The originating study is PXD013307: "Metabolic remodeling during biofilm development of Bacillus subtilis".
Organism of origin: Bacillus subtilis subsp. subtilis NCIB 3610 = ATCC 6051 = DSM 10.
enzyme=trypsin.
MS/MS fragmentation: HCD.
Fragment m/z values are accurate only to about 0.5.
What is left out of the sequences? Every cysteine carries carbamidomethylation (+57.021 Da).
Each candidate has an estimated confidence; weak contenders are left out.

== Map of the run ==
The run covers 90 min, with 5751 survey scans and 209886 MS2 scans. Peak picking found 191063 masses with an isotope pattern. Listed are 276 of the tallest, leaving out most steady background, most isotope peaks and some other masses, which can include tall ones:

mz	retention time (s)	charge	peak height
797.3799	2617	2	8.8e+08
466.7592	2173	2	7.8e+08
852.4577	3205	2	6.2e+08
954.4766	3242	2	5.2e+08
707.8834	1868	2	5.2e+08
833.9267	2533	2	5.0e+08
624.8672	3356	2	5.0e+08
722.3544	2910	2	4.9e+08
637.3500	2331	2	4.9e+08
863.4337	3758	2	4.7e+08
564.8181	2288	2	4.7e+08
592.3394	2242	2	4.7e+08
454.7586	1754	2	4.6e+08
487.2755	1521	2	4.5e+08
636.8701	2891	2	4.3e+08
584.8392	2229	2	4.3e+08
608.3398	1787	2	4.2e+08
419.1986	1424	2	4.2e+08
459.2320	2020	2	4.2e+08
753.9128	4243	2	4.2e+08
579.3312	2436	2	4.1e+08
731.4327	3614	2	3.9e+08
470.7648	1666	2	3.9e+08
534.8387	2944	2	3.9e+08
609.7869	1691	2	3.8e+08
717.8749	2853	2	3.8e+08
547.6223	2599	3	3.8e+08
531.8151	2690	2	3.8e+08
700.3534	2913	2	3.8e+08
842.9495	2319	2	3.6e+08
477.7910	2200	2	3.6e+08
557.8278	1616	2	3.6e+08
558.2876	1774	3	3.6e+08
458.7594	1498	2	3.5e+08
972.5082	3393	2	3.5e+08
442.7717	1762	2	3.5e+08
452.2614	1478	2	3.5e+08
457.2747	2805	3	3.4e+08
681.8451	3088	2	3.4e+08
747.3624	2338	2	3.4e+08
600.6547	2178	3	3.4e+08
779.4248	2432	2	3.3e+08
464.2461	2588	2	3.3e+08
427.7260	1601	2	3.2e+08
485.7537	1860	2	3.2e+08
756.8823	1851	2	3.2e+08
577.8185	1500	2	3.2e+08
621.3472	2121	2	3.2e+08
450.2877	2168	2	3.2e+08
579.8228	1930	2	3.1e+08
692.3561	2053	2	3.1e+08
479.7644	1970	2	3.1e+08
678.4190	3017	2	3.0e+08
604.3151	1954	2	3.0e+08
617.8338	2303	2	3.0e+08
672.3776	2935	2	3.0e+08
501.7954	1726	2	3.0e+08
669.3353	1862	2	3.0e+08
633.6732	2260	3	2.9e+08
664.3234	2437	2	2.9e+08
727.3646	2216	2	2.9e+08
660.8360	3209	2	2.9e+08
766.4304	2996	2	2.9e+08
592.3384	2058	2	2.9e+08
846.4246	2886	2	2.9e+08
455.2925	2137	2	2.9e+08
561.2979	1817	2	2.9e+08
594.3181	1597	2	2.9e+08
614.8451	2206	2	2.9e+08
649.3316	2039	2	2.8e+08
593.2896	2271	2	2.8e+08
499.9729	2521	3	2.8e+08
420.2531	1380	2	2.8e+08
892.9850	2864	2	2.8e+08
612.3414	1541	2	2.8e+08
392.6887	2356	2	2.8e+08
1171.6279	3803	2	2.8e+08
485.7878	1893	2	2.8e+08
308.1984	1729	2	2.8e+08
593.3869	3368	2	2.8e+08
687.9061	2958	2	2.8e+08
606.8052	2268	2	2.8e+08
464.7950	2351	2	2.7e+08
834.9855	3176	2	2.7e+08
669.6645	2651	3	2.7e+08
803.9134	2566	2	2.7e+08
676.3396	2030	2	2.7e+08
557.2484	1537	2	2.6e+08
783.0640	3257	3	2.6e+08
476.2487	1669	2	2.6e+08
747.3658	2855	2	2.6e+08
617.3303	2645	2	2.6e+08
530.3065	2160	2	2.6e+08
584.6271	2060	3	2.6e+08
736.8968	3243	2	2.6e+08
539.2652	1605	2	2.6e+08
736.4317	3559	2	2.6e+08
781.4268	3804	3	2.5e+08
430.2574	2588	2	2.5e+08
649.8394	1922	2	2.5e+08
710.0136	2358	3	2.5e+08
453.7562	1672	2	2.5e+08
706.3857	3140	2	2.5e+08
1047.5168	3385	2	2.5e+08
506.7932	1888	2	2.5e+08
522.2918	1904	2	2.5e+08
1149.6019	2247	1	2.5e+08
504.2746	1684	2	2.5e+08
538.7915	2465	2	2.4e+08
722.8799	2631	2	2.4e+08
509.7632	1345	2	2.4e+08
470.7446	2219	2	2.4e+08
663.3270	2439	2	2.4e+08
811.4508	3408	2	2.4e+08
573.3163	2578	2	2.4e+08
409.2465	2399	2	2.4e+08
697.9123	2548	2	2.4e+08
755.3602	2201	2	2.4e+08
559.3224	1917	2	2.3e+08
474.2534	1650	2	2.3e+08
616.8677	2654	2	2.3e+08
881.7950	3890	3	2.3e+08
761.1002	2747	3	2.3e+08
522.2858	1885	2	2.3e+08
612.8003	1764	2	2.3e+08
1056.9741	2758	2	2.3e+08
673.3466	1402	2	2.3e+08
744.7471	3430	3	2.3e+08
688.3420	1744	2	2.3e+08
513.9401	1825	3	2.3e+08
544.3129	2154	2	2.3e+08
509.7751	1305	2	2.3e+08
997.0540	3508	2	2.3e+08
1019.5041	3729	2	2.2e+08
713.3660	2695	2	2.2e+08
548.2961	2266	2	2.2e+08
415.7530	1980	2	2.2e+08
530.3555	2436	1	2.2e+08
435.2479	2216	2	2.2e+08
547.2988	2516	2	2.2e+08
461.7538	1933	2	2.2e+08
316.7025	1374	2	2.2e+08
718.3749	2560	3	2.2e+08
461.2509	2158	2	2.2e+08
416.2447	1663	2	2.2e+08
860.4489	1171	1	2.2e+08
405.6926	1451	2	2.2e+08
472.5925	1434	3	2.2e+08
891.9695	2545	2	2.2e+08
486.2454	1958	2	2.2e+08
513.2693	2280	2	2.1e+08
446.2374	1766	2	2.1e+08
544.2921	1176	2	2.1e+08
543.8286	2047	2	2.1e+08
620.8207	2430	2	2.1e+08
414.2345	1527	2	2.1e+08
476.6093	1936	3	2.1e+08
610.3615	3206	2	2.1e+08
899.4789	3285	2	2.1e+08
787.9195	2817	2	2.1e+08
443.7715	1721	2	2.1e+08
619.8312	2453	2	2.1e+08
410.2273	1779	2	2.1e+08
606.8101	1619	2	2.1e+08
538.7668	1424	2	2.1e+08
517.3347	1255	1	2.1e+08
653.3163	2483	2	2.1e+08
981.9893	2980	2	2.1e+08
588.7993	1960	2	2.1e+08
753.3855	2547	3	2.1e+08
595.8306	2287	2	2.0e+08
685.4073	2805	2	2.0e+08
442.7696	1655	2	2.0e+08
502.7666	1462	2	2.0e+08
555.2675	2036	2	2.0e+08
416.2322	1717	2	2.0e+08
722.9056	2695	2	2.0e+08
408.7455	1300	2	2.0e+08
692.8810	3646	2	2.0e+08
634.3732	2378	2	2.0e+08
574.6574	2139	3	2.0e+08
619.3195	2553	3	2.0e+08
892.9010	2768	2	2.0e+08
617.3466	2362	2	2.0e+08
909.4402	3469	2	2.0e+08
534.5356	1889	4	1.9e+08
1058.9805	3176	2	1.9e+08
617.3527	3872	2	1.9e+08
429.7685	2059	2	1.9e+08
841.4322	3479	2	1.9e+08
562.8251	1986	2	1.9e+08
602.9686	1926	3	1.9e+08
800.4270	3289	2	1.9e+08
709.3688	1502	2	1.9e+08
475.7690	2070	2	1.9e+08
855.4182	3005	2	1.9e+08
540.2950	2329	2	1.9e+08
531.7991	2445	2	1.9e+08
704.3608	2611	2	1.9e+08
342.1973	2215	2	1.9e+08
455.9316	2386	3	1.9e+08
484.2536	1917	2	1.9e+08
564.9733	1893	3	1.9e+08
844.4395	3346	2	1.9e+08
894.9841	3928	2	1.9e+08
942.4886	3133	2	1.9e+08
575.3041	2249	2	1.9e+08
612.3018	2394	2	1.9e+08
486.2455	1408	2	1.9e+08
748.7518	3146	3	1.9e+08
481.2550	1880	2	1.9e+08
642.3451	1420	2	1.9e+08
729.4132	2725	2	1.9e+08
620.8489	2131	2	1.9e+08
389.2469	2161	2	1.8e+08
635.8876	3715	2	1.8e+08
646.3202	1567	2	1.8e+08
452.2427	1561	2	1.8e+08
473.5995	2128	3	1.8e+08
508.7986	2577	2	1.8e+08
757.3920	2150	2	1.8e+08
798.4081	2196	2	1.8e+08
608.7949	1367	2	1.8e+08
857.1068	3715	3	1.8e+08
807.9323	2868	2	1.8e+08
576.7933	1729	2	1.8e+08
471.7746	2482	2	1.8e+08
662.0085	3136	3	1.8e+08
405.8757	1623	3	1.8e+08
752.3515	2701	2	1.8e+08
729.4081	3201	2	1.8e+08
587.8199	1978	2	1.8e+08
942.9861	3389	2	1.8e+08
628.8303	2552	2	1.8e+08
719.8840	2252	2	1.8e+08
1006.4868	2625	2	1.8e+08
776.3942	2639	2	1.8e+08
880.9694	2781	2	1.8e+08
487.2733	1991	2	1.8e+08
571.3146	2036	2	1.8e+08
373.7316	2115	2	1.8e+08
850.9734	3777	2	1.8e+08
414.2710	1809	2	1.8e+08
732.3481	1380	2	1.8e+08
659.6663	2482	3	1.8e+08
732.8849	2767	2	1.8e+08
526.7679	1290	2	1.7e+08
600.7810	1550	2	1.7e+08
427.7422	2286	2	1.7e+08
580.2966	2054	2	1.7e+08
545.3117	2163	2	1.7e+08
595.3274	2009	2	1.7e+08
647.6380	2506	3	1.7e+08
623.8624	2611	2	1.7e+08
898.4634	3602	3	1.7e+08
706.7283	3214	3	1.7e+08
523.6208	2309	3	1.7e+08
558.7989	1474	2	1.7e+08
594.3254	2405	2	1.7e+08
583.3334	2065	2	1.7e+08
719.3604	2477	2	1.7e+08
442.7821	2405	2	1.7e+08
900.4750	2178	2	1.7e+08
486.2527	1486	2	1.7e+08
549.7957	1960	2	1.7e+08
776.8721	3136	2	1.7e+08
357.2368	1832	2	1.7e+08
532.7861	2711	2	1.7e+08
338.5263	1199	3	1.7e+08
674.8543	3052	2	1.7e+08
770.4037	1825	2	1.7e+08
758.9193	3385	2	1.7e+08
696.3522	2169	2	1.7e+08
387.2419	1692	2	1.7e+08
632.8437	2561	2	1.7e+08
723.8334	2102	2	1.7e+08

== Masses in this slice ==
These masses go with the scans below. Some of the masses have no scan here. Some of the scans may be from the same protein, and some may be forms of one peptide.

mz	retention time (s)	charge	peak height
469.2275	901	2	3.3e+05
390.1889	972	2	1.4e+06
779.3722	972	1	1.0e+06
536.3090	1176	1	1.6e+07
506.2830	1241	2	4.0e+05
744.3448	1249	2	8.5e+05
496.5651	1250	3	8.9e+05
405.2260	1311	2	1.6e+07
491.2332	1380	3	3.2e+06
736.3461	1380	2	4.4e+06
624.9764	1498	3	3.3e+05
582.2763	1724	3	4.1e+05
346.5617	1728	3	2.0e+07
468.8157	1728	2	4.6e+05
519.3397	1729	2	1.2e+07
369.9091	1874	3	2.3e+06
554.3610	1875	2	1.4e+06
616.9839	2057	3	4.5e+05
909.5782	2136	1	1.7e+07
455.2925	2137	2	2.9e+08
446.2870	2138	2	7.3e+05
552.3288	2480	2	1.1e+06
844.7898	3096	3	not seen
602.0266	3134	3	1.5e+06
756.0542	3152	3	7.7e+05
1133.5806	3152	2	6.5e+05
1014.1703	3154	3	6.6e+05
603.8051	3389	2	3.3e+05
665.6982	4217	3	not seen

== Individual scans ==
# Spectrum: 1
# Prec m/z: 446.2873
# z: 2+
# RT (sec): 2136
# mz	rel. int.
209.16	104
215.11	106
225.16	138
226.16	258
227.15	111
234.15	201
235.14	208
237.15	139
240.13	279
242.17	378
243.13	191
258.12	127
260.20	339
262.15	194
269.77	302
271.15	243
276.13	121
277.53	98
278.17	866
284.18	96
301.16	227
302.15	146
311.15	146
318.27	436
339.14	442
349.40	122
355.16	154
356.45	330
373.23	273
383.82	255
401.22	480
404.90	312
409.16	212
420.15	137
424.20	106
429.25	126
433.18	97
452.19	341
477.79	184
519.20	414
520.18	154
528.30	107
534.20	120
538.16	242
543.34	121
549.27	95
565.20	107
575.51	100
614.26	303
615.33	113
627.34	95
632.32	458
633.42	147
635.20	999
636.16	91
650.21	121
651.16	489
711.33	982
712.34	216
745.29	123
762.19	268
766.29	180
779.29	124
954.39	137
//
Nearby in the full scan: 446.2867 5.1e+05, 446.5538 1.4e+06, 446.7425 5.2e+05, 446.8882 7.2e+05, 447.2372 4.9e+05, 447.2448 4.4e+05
Likeliest peptide: T[-18.0106]PPAAVLLK
Est. probability: 90%
Alternatives: -
Fragment ions:
- y2-H2O, 242.17
- y2, 260.20
- b3, 278.17
- y3-H2O, 355.16
- y7²⁺, 356.45
- y3, 373.23
- y8²⁺, 404.90
- b5, 420.15
- b6, 519.20
- b6 13C, 520.18
- y5, 543.34
- y6, 614.26
- y6 13C, 615.33
- b7, 632.32
- b7 13C, 633.42
- y7, 711.33
- y7 13C, 712.34
- b8, 745.29

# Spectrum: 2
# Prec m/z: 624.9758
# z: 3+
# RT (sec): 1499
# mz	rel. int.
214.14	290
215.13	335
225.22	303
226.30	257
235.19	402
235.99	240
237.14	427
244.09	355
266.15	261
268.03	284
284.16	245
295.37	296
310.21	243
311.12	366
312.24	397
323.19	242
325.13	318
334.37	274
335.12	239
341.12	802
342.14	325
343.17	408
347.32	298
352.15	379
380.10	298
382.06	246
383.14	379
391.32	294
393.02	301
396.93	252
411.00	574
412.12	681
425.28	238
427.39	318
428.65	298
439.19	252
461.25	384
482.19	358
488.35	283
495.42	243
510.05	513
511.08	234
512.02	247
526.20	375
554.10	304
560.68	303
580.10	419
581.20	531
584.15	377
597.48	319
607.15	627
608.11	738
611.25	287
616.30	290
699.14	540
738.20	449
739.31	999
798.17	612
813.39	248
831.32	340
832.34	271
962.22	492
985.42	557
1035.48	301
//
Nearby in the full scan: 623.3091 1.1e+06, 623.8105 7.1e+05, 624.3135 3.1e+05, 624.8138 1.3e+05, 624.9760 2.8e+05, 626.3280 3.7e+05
Likeliest peptide: KTGVDTTQMIVDQDGHK
Est. probability: 99%
Alternatives: -
Fragment ions:
- y2, 284.16
- y3, 341.12
- b7²⁺, 352.15
- b9²⁺, 482.19
- y5, 584.15
- y6, 699.14
- y7, 798.17
- y15-H2O²⁺ or b8-H2O, 813.39
- b8, 831.32
- b9, 962.22

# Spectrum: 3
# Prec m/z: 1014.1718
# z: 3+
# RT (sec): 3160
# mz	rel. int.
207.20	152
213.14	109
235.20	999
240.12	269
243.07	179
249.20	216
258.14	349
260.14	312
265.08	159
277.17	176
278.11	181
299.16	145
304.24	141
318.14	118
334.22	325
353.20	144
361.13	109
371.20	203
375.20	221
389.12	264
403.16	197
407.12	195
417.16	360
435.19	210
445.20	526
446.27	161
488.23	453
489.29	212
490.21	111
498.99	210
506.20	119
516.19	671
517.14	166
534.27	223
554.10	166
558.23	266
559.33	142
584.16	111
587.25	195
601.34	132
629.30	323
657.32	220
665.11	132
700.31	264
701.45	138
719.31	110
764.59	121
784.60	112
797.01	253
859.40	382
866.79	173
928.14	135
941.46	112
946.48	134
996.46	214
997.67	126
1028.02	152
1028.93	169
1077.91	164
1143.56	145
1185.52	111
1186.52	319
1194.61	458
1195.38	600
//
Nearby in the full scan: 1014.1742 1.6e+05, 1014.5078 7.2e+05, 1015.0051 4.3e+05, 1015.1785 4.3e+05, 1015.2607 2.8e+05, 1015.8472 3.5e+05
Likeliest peptide: EYNFVPHVTVGQNLSDDEHSDVLGQLK
Est. probability: 90%
Alternatives: -
Fragment ions:
- y2-NH3, 243.07
- y2, 260.14
- a2, 265.08
- y3-NH3, 371.20
- b3-H2O, 389.12
- b3, 407.12
- y4, 445.20
- y4 13C, 446.27
- b4, 554.10
- y5, 558.23
- y6, 657.32
- y21³⁺, 764.59
- y8, 859.40
- y9, 996.46
- y19²⁺, 1028.02
- b10, 1186.52
- y22²⁺, 1194.61

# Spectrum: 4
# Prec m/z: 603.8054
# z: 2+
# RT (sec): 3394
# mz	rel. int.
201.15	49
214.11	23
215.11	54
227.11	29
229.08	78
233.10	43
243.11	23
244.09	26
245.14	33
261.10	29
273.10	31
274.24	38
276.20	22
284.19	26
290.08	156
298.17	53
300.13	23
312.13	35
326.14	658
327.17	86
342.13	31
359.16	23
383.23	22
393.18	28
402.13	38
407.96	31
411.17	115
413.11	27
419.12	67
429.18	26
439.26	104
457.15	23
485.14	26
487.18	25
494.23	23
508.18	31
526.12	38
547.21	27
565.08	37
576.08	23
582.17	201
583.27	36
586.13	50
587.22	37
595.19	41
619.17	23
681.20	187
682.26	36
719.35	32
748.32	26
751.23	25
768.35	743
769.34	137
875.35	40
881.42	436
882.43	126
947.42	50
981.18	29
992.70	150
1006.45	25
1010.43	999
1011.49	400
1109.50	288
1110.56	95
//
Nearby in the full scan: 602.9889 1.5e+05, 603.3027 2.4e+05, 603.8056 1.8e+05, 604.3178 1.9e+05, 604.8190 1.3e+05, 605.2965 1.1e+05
Likeliest peptide: PVEISVYEDR
Est. probability: 99%
Alternatives: -
Fragment ions:
- y2-NH3, 273.10
- y2, 290.08
- a3, 298.17
- b3, 326.14
- y3-NH3, 402.13
- a4, 411.17
- y3, 419.12
- b4, 439.26
- b5-H2O, 508.18
- y4, 582.17
- y4 13C, 583.27
- y5, 681.20
- y5 13C, 682.26
- y6, 768.35
- y6 13C, 769.34
- y7, 881.42
- y7 13C, 882.43
- y8, 1010.43
- y8 13C, 1011.49
- y9, 1109.50
- y9 13C, 1110.56

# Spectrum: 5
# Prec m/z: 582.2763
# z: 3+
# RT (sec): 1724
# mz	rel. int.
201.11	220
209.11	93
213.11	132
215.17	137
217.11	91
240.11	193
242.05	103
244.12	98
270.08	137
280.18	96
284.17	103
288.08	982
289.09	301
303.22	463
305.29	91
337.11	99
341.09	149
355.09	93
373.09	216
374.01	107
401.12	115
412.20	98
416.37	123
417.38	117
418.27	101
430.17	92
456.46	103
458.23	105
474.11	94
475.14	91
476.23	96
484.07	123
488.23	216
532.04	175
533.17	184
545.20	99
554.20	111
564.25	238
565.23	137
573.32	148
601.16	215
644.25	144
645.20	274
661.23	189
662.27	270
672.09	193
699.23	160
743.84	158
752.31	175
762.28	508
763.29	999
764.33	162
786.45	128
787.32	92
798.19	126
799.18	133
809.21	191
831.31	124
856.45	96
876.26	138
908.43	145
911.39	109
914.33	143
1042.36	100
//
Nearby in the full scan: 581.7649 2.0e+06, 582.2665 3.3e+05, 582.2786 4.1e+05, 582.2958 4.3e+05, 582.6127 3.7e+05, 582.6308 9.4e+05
Compared with scan 2, this peptide measures about 128.10 Da lighter. Recurring here: that scan's y2, y3, y6 and y7. Shifted by that mass, divided by the ion's charge: that scan's b7²⁺ to 288.08 (b6²⁺ here).
Likeliest peptide: TGVDTTQMIVDQDGHK
Est. probability: 90%
Alternatives: -
Fragment ions:
- b3-H2O, 240.11
- y2, 284.17
- b6²⁺, 288.08
- y3, 341.09
- b4-H2O, 355.09
- b4, 373.09
- b5 or b9²⁺, 474.11
- b12²⁺, 645.20
- y6, 699.23
- y7, 798.19
- y8, 911.39
- y9, 1042.36

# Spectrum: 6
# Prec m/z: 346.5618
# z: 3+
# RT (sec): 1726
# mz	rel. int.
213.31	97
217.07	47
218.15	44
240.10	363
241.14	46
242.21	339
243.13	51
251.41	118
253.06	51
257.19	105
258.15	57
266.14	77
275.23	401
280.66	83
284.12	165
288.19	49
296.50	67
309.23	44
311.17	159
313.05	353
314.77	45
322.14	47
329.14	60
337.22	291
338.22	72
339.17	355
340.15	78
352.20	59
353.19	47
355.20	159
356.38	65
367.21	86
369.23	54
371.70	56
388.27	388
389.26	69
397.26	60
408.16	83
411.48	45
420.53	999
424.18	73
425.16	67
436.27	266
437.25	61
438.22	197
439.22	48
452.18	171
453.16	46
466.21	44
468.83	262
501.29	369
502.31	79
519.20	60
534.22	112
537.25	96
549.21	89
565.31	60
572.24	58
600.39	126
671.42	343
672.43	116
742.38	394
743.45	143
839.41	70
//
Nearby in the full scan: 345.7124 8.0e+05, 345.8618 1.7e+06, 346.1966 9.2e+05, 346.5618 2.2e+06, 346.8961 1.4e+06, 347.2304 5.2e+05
Likeliest peptide: TPPAAVLLKK
Est. probability: 99%
Alternatives: -
Fragment ions:
- y4²⁺, 251.41
- y2-H2O, 257.19
- y2, 275.23
- y8³⁺, 280.66
- y9³⁺, 313.05
- a4, 339.17
- b4, 367.21
- y7²⁺, 371.70
- y3, 388.27
- y3 13C, 389.26
- y8²⁺, 420.53
- b5, 438.22
- b5 13C, 439.22
- y9²⁺, 468.83
- y4, 501.29
- y4 13C, 502.31
- b6-H2O, 519.20
- b6, 537.25
- y5, 600.39
- y6, 671.42
- y6 13C, 672.43
- y7, 742.38
- y7 13C, 743.45

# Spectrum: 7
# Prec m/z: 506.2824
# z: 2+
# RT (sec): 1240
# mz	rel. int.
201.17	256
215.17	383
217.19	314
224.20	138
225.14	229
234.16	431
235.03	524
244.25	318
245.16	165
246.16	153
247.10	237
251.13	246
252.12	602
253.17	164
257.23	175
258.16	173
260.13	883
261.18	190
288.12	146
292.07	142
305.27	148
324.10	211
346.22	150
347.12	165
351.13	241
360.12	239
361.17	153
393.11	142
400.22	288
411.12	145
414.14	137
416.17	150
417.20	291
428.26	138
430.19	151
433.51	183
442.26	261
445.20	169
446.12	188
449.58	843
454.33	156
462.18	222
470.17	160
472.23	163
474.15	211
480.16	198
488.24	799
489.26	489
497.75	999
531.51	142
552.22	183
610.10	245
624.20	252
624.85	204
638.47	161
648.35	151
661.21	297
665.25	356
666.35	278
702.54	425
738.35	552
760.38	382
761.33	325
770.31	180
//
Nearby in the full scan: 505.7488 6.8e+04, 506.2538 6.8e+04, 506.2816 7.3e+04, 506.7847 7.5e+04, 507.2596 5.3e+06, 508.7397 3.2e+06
Likeliest peptide: NHVSNIISK
Est. probability: 95%
Alternatives: -
Fragment ions:
- a2, 224.20
- y2, 234.16
- b2-NH3, 235.03
- b2, 252.12
- y3, 347.12
- b3, 351.13
- y8²⁺, 449.58
- b5, 552.22
- y6, 661.21
- b6, 665.25
- y7, 760.38

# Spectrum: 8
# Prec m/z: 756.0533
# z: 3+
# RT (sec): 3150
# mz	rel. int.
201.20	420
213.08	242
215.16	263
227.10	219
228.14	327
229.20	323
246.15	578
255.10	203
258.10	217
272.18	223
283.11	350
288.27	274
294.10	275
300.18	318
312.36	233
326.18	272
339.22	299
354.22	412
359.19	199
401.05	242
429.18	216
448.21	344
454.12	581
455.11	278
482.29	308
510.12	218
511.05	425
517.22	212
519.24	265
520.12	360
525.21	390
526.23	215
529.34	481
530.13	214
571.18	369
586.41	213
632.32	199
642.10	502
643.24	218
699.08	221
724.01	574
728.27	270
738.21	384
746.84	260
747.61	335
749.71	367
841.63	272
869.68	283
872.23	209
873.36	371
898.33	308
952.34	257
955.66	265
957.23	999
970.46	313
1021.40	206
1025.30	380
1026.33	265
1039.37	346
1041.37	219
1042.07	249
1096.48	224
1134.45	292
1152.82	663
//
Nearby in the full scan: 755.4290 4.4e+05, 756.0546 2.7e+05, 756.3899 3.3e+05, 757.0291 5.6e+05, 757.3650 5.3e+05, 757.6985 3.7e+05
Likeliest peptide: ANPAPPVGPALGQAGVNIMGFCK
Est. probability: 90%
Alternatives: -
Fragment ions:
- a3, 255.10
- b3, 283.11
- b4, 354.22
- y3, 454.12
- y4, 511.05
- y5, 642.10
- y5 13C, 643.24
- b10, 872.23
- y19²⁺, 957.23
- y9, 1025.30
- y9 13C, 1026.33
- y21²⁺, 1041.37
- y10, 1096.48

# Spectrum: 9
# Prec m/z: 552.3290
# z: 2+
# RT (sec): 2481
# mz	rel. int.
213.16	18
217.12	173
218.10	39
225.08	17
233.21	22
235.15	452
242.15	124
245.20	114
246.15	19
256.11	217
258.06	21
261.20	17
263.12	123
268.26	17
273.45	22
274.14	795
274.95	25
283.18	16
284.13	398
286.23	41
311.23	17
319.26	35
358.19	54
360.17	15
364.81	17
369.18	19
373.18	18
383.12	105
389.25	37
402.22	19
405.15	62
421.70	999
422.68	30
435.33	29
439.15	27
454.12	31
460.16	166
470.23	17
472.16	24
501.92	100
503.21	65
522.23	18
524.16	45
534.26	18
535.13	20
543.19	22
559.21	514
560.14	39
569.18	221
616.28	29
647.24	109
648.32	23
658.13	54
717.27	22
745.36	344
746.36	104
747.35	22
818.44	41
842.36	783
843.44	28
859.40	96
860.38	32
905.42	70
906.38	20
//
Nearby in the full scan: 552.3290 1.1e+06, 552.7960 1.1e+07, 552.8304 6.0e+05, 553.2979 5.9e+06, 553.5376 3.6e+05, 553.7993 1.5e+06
Likeliest peptide: MLLVSGTALAK
Est. probability: 99%
Alternatives: -
Fragment ions:
- a2, 217.12
- b2, 245.20
- b3, 358.19
- b4-H2O, 439.15
- y5, 503.21
- y7, 647.24
- y7 13C, 648.32
- y9, 859.40
- y9 13C, 860.38

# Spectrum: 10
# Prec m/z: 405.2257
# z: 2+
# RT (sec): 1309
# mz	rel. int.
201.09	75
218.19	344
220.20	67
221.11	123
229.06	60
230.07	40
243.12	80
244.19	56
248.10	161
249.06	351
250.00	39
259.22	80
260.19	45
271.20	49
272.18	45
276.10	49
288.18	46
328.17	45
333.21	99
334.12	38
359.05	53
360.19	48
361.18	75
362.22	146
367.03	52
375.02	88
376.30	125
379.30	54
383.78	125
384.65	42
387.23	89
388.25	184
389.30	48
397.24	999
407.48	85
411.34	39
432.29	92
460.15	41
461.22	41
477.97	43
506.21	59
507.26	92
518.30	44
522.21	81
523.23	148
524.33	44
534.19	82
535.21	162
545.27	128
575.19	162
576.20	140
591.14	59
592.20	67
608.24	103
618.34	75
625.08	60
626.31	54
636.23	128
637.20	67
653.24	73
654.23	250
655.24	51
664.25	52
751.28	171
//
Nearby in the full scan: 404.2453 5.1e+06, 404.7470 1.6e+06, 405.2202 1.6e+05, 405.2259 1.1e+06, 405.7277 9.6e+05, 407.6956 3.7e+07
Likeliest peptide: not identified

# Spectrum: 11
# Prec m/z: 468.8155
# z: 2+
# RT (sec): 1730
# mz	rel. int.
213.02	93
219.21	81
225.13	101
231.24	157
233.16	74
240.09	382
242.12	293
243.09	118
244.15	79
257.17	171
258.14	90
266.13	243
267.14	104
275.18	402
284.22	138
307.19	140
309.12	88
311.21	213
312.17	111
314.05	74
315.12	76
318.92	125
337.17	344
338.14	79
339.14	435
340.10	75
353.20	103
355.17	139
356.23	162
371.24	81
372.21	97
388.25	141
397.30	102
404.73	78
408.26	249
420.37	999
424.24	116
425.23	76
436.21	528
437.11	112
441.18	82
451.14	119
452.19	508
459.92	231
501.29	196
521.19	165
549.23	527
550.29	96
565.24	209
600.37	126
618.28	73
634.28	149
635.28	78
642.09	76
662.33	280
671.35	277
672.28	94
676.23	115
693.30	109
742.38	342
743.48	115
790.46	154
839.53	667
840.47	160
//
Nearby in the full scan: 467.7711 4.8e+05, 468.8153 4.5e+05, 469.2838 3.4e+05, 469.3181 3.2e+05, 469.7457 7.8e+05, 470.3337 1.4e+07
Compared with scan 6, the neutral mass is about 101.05 Da lighter. The two peak together, so the shorter may have broken off the longer in the ion source. Recurring here: scan 6's y2, y3, y4, y5, y6, y7 and y8²⁺. Shifted by that mass: scan 6's b4 to 266.13 (b3 here), b5 to 337.17 (b4 here), b6 to 436.21 (b5 here).
Likeliest peptide: PPAAVLLKK
Est. probability: 99%
Alternatives: -
Fragment ions:
- y2-H2O, 257.17
- b3, 266.13
- y2, 275.18
- b4, 337.17
- y3-NH3, 371.24
- y3, 388.25
- y8²⁺, 420.37
- b5, 436.21
- b5 13C, 437.11
- precursor-H2O²⁺, 459.92
- y4, 501.29
- b6, 549.23
- b6 13C, 550.29
- y5, 600.37
- b7, 662.33
- y6, 671.35
- y6 13C, 672.28
- y7, 742.38
- y7 13C, 743.48
- b8, 790.46
- y8, 839.53
- y8 13C, 840.47

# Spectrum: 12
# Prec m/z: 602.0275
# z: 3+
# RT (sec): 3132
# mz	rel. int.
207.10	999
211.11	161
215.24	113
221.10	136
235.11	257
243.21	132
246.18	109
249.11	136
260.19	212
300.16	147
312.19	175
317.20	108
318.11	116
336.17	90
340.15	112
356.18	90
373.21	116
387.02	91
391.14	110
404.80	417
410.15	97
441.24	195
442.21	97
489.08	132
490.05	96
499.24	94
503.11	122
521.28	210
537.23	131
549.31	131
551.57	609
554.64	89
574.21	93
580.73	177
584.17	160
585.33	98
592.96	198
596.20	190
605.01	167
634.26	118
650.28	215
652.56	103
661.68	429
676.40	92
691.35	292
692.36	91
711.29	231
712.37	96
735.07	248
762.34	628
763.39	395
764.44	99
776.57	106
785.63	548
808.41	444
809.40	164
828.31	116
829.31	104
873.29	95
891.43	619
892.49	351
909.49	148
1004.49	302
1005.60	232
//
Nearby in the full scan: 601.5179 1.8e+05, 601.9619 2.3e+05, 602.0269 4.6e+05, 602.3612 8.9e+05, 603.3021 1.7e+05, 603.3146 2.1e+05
Compared with scan 1, the neutral mass is about 912.50 Da heavier. The peaks in common include scan 1's y2, y3, y7 and y8²⁺.
Likeliest peptide: SFTFITK[+70.0419]TPPAAVLLK
Est. probability: 80%
Alternatives: none of these [20%]
Fragment ions:
- a2, 207.10
- b2, 235.11
- y2, 260.19
- b3-H2O, 318.11
- b3, 336.17
- y3-NH3 or y7²⁺, 356.18
- y3, 373.21
- y8²⁺, 404.80
- y10²⁺, 554.64
- y11²⁺, 605.01
- y12²⁺, 661.68
- y7, 711.29
- y7 13C, 712.37
- y13²⁺, 735.07
- y14²⁺, 785.63
- y8, 808.41
- y8 13C, 809.40
- y9, 909.49

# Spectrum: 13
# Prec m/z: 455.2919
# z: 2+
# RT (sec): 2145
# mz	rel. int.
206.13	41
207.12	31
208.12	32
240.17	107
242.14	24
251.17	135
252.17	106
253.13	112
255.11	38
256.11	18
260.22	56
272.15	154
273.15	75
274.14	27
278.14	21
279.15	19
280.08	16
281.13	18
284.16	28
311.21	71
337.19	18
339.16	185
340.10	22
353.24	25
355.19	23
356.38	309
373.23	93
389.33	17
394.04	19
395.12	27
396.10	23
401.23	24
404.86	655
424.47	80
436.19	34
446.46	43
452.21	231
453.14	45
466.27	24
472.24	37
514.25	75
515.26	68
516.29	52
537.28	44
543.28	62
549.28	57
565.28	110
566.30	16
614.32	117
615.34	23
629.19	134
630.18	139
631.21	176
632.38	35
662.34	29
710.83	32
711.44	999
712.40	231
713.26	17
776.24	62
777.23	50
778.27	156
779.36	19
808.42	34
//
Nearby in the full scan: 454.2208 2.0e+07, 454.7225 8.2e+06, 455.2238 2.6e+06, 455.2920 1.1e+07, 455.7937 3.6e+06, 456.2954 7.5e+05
Against scan 1, this peptide measures about 18.01 Da heavier. Recurring here: scan 1's y2, y3, y5, y6, y7, y7²⁺ and y8²⁺. Moved by the same mass: that scan's b6 to 537.28.
Likeliest peptide: TPPAAVLLK
Est. probability: 99%
Alternatives: -
Fragment ions:
- y2-H2O, 242.14
- y2, 260.22
- y5²⁺, 272.15
- b3-H2O, 278.14
- a4, 339.16
- y3-H2O, 355.19
- y7²⁺, 356.38
- y3, 373.23
- y8²⁺, 404.86
- y4, 472.24
- b6, 537.28
- y5, 543.28
- y6, 614.32
- y6 13C, 615.34
- y7, 711.44
- y7 13C, 712.40
- y8, 808.42

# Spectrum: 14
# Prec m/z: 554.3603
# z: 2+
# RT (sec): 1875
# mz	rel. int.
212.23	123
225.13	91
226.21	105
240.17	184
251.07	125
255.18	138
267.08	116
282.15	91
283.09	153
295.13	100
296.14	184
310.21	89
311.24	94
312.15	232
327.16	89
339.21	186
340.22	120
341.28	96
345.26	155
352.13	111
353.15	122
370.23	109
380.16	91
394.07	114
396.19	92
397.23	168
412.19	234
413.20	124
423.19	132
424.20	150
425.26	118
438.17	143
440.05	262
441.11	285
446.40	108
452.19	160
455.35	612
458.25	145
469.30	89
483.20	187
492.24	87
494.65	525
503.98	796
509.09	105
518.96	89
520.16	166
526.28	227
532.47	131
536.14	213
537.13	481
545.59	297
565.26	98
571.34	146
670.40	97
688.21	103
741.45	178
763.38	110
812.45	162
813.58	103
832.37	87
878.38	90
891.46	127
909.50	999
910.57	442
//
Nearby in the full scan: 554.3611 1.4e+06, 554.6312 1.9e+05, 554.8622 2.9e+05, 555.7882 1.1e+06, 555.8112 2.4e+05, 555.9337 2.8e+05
Compared with scan 6, the neutral mass is about 70.04 Da heavier. The peaks in common include that scan's b5 and b6. Shifted by that mass: scan 6's y2 to 345.26, y3 to 458.25, y4 to 571.34, y5 to 670.40, y6 to 741.45.
Likeliest peptide: TPPAAVLLK[+70.0419]K
Est. probability: 55%
Alternatives: TPPAAVLLKK[+70.0419] [35%]
The doubt is over which residue is modified.
Fragment ions (top candidate):
- b3, 296.14
- y2-H2O, 327.16
- y2, 345.26
- b5, 438.17
- y8²⁺, 455.35
- y3, 458.25
- y9²⁺, 503.98
- b6, 537.13
- y4, 571.34
- y5, 670.40
- y6, 741.45
- b8, 763.38
- y7, 812.45
- y7 13C, 813.58
- y8, 909.50
- y8 13C, 910.57

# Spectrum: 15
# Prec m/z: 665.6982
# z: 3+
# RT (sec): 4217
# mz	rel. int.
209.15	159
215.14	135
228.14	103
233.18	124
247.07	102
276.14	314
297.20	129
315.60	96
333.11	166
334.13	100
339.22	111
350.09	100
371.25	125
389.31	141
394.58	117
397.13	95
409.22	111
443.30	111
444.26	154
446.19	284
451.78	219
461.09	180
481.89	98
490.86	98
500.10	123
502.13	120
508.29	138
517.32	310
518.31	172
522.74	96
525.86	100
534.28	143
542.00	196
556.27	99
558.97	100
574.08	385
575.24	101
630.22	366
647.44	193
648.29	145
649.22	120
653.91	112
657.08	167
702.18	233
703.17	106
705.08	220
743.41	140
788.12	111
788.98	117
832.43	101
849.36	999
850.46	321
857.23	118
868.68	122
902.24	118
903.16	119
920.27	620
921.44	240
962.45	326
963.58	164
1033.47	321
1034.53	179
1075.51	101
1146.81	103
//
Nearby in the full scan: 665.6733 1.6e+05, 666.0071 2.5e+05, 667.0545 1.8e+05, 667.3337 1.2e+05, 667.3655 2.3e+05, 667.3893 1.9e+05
Likeliest peptide: unidentified

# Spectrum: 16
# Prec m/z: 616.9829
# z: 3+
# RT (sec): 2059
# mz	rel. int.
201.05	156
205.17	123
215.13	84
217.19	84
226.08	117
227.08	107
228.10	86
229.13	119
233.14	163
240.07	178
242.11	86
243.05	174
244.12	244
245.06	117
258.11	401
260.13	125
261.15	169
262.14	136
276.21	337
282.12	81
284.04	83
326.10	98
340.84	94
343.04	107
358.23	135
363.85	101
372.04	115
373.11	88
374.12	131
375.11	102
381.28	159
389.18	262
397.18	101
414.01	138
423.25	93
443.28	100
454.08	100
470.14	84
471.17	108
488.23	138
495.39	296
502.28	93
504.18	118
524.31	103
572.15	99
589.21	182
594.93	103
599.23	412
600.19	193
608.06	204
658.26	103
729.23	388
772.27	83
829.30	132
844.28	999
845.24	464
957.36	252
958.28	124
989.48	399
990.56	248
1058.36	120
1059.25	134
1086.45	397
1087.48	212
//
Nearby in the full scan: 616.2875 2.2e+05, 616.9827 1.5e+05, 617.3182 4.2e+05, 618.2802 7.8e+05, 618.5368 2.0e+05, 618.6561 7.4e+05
Likeliest peptide: MKHLTTMSELGTEEIK selected as M+1
Est. probability: 45%
Alternatives: none of these [55%]
Fragment ions:
- b2-H2O or y2-H2O, 242.11
- y2 or b2, 260.13
- y3, 389.18
- b3, 397.18

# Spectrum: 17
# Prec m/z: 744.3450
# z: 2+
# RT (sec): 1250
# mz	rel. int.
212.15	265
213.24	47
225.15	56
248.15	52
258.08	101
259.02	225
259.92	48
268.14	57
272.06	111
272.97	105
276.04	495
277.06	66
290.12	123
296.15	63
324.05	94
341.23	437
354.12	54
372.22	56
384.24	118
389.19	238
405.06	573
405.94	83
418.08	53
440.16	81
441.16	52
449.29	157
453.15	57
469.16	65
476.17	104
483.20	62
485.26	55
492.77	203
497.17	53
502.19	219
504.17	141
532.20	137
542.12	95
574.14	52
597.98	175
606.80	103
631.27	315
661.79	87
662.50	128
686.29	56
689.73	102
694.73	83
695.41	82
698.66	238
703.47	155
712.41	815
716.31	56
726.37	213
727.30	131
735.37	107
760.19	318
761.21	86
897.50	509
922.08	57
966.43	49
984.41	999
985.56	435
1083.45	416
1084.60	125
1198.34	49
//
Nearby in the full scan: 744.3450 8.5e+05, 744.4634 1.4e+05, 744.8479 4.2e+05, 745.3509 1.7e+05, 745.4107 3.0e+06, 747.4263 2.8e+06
Likeliest peptide: M[+15.9949]QEVSHEEIVDR
Est. probability: 99%
Alternatives: -
Fragment ions:
- a2, 248.15
- b2-H2O, 258.08
- b2-NH3, 259.02
- y2-H2O, 272.06
- b2, 276.04
- y2, 290.12
- y3, 389.19
- b3, 405.06
- b3 13C, 405.94
- y7-H2O²⁺, 440.16
- y7²⁺, 449.29
- a4, 476.17
- y4-NH3, 485.26
- y8²⁺, 492.77
- y4, 502.19
- b4, 504.17
- b5-NH3, 574.14
- y10²⁺, 606.80
- y5, 631.27
- y11-H2O²⁺, 661.79
- precursor-H2O²⁺, 735.37
- y6, 760.19
- y6 13C, 761.21
- y7, 897.50
- y8-H2O, 966.43
- y8, 984.41
- y8 13C, 985.56
- y9, 1083.45
- y9 13C, 1084.60
- b10, 1198.34

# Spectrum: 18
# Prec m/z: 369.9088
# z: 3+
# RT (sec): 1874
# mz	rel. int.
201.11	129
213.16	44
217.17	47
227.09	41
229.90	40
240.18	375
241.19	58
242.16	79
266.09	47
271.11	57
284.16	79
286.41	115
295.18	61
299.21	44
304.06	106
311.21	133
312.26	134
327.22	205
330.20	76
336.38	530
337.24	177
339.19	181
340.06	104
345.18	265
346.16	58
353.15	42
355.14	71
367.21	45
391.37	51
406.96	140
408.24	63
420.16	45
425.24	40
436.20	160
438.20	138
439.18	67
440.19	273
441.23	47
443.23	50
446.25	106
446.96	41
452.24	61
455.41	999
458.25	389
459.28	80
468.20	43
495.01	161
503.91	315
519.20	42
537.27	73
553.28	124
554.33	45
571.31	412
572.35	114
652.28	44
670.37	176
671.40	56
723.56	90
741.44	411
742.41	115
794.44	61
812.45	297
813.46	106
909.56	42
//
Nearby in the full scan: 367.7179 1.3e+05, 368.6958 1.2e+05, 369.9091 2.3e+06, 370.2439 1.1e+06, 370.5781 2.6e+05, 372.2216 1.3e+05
Likeliest peptide: not identified

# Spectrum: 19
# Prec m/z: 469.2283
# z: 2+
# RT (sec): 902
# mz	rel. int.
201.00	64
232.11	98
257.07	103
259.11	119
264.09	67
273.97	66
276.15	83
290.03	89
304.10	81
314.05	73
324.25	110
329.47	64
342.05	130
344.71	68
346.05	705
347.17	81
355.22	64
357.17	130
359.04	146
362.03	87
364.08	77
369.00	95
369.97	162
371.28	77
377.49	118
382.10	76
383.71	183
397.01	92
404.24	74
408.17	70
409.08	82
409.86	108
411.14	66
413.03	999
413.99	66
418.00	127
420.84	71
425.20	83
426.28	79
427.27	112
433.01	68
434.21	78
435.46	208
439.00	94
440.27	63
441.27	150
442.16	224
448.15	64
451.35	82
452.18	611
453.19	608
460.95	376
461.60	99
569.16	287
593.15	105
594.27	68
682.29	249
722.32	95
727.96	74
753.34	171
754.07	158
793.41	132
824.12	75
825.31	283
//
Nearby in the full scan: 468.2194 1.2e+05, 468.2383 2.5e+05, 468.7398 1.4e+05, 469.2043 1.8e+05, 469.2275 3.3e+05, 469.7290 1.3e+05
Likeliest peptide: IPDDQHGR
Est. probability: 50%
Alternatives: none of these [50%]
Fragment ions:
- y2, 232.11
- y3, 369.00
- y7²⁺, 413.03
- b4, 441.27
- b5, 569.16

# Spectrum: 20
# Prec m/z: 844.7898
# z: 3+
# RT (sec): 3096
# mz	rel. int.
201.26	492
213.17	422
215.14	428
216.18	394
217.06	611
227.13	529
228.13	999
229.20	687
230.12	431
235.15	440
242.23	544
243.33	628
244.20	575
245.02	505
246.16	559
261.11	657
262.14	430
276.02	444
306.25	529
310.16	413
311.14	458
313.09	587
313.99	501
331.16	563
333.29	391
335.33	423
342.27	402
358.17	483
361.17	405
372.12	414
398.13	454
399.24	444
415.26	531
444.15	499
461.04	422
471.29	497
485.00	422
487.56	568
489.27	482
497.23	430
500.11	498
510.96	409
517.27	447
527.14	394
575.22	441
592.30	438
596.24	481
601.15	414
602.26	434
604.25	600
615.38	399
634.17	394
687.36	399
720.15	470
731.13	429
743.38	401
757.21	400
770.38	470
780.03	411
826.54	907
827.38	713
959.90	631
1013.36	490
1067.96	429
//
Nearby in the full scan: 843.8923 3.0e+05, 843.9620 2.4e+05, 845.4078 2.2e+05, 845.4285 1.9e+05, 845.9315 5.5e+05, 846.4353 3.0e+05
Likeliest peptide: no reliable match

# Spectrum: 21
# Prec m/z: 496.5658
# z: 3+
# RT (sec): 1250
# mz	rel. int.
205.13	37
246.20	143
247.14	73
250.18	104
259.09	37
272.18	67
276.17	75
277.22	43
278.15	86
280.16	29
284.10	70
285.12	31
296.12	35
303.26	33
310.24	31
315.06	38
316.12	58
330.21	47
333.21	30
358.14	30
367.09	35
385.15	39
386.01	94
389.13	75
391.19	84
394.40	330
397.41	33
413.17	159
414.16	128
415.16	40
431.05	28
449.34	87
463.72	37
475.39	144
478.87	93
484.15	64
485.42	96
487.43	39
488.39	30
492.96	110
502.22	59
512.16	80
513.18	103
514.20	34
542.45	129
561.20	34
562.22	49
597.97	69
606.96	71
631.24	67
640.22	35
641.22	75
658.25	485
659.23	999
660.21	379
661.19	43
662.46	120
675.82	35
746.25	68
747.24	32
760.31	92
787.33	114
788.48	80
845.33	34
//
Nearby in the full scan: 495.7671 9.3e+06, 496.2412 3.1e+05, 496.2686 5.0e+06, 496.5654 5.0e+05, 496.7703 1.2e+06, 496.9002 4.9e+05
Same neutral mass as scan 17, in a different charge state and at about the same time. Shared peaks include that scan's b2, y3, y4, y5, y6, y7²⁺, y8²⁺ and y10²⁺.
Likeliest peptide: M[+15.9949]QEVSHEEIVDR
Est. probability: 99%
Alternatives: -
Fragment ions:
- b2-NH3, 259.09
- y2-H2O, 272.18
- b2, 276.17
- y3, 389.13
- y7²⁺, 449.34
- y8²⁺, 492.96
- y4, 502.22
- y9²⁺, 542.45
- y10²⁺, 606.96
- y5, 631.24
- y6, 760.31

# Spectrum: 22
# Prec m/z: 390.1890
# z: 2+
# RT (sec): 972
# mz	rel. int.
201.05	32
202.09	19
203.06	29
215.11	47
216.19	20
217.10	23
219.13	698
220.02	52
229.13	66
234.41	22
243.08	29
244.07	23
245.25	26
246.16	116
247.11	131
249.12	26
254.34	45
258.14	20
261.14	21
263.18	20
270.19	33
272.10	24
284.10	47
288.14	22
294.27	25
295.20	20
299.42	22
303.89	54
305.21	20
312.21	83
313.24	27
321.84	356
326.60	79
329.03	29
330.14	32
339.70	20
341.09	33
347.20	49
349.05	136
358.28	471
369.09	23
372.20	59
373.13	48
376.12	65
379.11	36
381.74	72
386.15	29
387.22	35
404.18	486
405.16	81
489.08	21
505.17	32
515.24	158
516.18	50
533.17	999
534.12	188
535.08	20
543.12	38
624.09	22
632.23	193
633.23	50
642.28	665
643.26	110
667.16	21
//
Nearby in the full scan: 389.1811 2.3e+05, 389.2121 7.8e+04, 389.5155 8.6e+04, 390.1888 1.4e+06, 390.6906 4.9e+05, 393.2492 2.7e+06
Likeliest peptide: M[+15.9949]VEGTAR
Est. probability: 99%
Alternatives: -
Fragment ions:
- a2, 219.13
- y2, 246.16
- b2, 247.11
- y3-NH3, 330.14
- y3, 347.20
- b3, 376.12
- y4-H2O, 386.15
- y4, 404.18
- y4 13C, 405.16
- y5-H2O, 515.24
- y5, 533.17
- y6, 632.23
- y6 13C, 633.23

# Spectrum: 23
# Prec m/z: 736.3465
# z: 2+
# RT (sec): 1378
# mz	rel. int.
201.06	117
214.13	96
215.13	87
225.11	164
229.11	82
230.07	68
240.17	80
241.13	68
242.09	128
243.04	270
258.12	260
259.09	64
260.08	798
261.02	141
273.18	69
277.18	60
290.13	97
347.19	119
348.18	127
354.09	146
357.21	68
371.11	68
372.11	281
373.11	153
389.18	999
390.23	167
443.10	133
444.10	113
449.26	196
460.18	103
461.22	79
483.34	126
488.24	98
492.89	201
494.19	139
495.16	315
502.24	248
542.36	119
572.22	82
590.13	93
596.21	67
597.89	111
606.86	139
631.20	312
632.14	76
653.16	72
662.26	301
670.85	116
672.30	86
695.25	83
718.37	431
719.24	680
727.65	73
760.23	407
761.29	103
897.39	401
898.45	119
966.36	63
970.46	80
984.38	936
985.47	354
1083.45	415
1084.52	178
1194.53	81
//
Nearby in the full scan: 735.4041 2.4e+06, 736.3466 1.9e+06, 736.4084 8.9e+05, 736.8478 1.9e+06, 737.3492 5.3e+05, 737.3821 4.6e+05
Relative to scan 17, this peptide measures about 16.00 Da lighter. Shared peaks include scan 17's y5, y6, y7, y7²⁺, y8, y8²⁺, y9 and y10²⁺. Moved by the same mass: that scan's b2 to 260.08, b4 to 488.24.
Likeliest peptide: MQEVSHEEIVDR
Est. probability: 99%
Alternatives: -
Fragment ions:
- b2-H2O, 242.09
- b2-NH3, 243.04
- b2, 260.08
- y2-NH3, 273.18
- y2, 290.13
- b3-NH3 or y3-NH3, 372.11
- y3, 389.18
- y3 13C, 390.23
- y7²⁺, 449.26
- a4, 460.18
- b4, 488.24
- y8²⁺, 492.89
- y4, 502.24
- y9²⁺ or b9²⁺, 542.36
- y10²⁺, 606.86
- y5, 631.20
- y5 13C, 632.14
- y11²⁺, 670.85
- b6-NH3, 695.25
- y6, 760.23
- y6 13C, 761.29
- y7, 897.39
- y7 13C, 898.45
- y8-H2O, 966.36
- b8, 970.46
- y8, 984.38
- y8 13C, 985.47
- y9, 1083.45
- y9 13C, 1084.52
- y10-H2O, 1194.53

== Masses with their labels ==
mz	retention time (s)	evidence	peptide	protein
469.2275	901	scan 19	IPDDQHGR (uncertain)	iolC, if the peptide is right
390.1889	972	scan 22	M[+15.9949]VEGTAR	rplK
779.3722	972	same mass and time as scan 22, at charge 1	M[+15.9949]VEGTAR	rplK
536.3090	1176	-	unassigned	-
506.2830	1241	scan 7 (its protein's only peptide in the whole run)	NHVSNIISK	lnrK (rests on one peptide)
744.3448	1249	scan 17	M[+15.9949]QEVSHEEIVDR	yjcG
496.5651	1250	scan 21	M[+15.9949]QEVSHEEIVDR	yjcG
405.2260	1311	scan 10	unassigned	-
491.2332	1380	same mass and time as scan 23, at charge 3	MQEVSHEEIVDR	yjcG
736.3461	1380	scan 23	MQEVSHEEIVDR	yjcG
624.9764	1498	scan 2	KTGVDTTQMIVDQDGHK	iolC
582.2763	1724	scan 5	TGVDTTQMIVDQDGHK	iolC
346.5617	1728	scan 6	TPPAAVLLKK	rplK
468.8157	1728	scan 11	PPAAVLLKK	rplK
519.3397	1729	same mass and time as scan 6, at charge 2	TPPAAVLLKK	rplK
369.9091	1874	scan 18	unassigned	-
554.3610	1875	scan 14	TPPAAVLLK[+70.0419]K (site uncertain)	rplK
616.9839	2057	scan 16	MKHLTTMSELGTEEIK selected as M+1 (only a guess)	a variant or close relative of pyrB, if the peptide is right
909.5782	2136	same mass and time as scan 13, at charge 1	TPPAAVLLK	rplK
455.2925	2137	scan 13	TPPAAVLLK	rplK
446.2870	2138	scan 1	T[-18.0106]PPAAVLLK	rplK
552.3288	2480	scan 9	MLLVSGTALAK	iolC
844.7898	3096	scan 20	unassigned	-
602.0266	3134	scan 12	SFTFITK[+70.0419]TPPAAVLLK (uncertain)	rplK, if the peptide is right
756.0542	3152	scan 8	ANPAPPVGPALGQAGVNIMGFCK	rplK
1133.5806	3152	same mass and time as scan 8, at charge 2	ANPAPPVGPALGQAGVNIMGFCK	rplK
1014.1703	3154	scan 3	EYNFVPHVTVGQNLSDDEHSDVLGQLK	yjcG
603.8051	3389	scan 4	PVEISVYEDR	rplK
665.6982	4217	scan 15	unassigned	-

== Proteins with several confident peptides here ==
- Scans 1, 4, 6, 8, 11, 13, 14 and 22: 6 peptides of Large ribosomal subunit protein uL11 (rplK, Q06796). These scans cover residues 18-40, 55-64, 72-81 and 127-133 of its 141 residues. Scan 12 may belong here too.
- Scans 2, 5 and 9: 3 peptides of 5-dehydro-2-deoxygluconokinase (iolC, P42414). These scans cover residues 81-97 and 140-150 of its 325 residues. Scan 19 may belong here too.
- Scans 3, 17, 21 and 23: 2 peptides of Putative phosphoesterase YjcG (yjcG, O31629). These scans cover residues 109-147 of its 171 residues.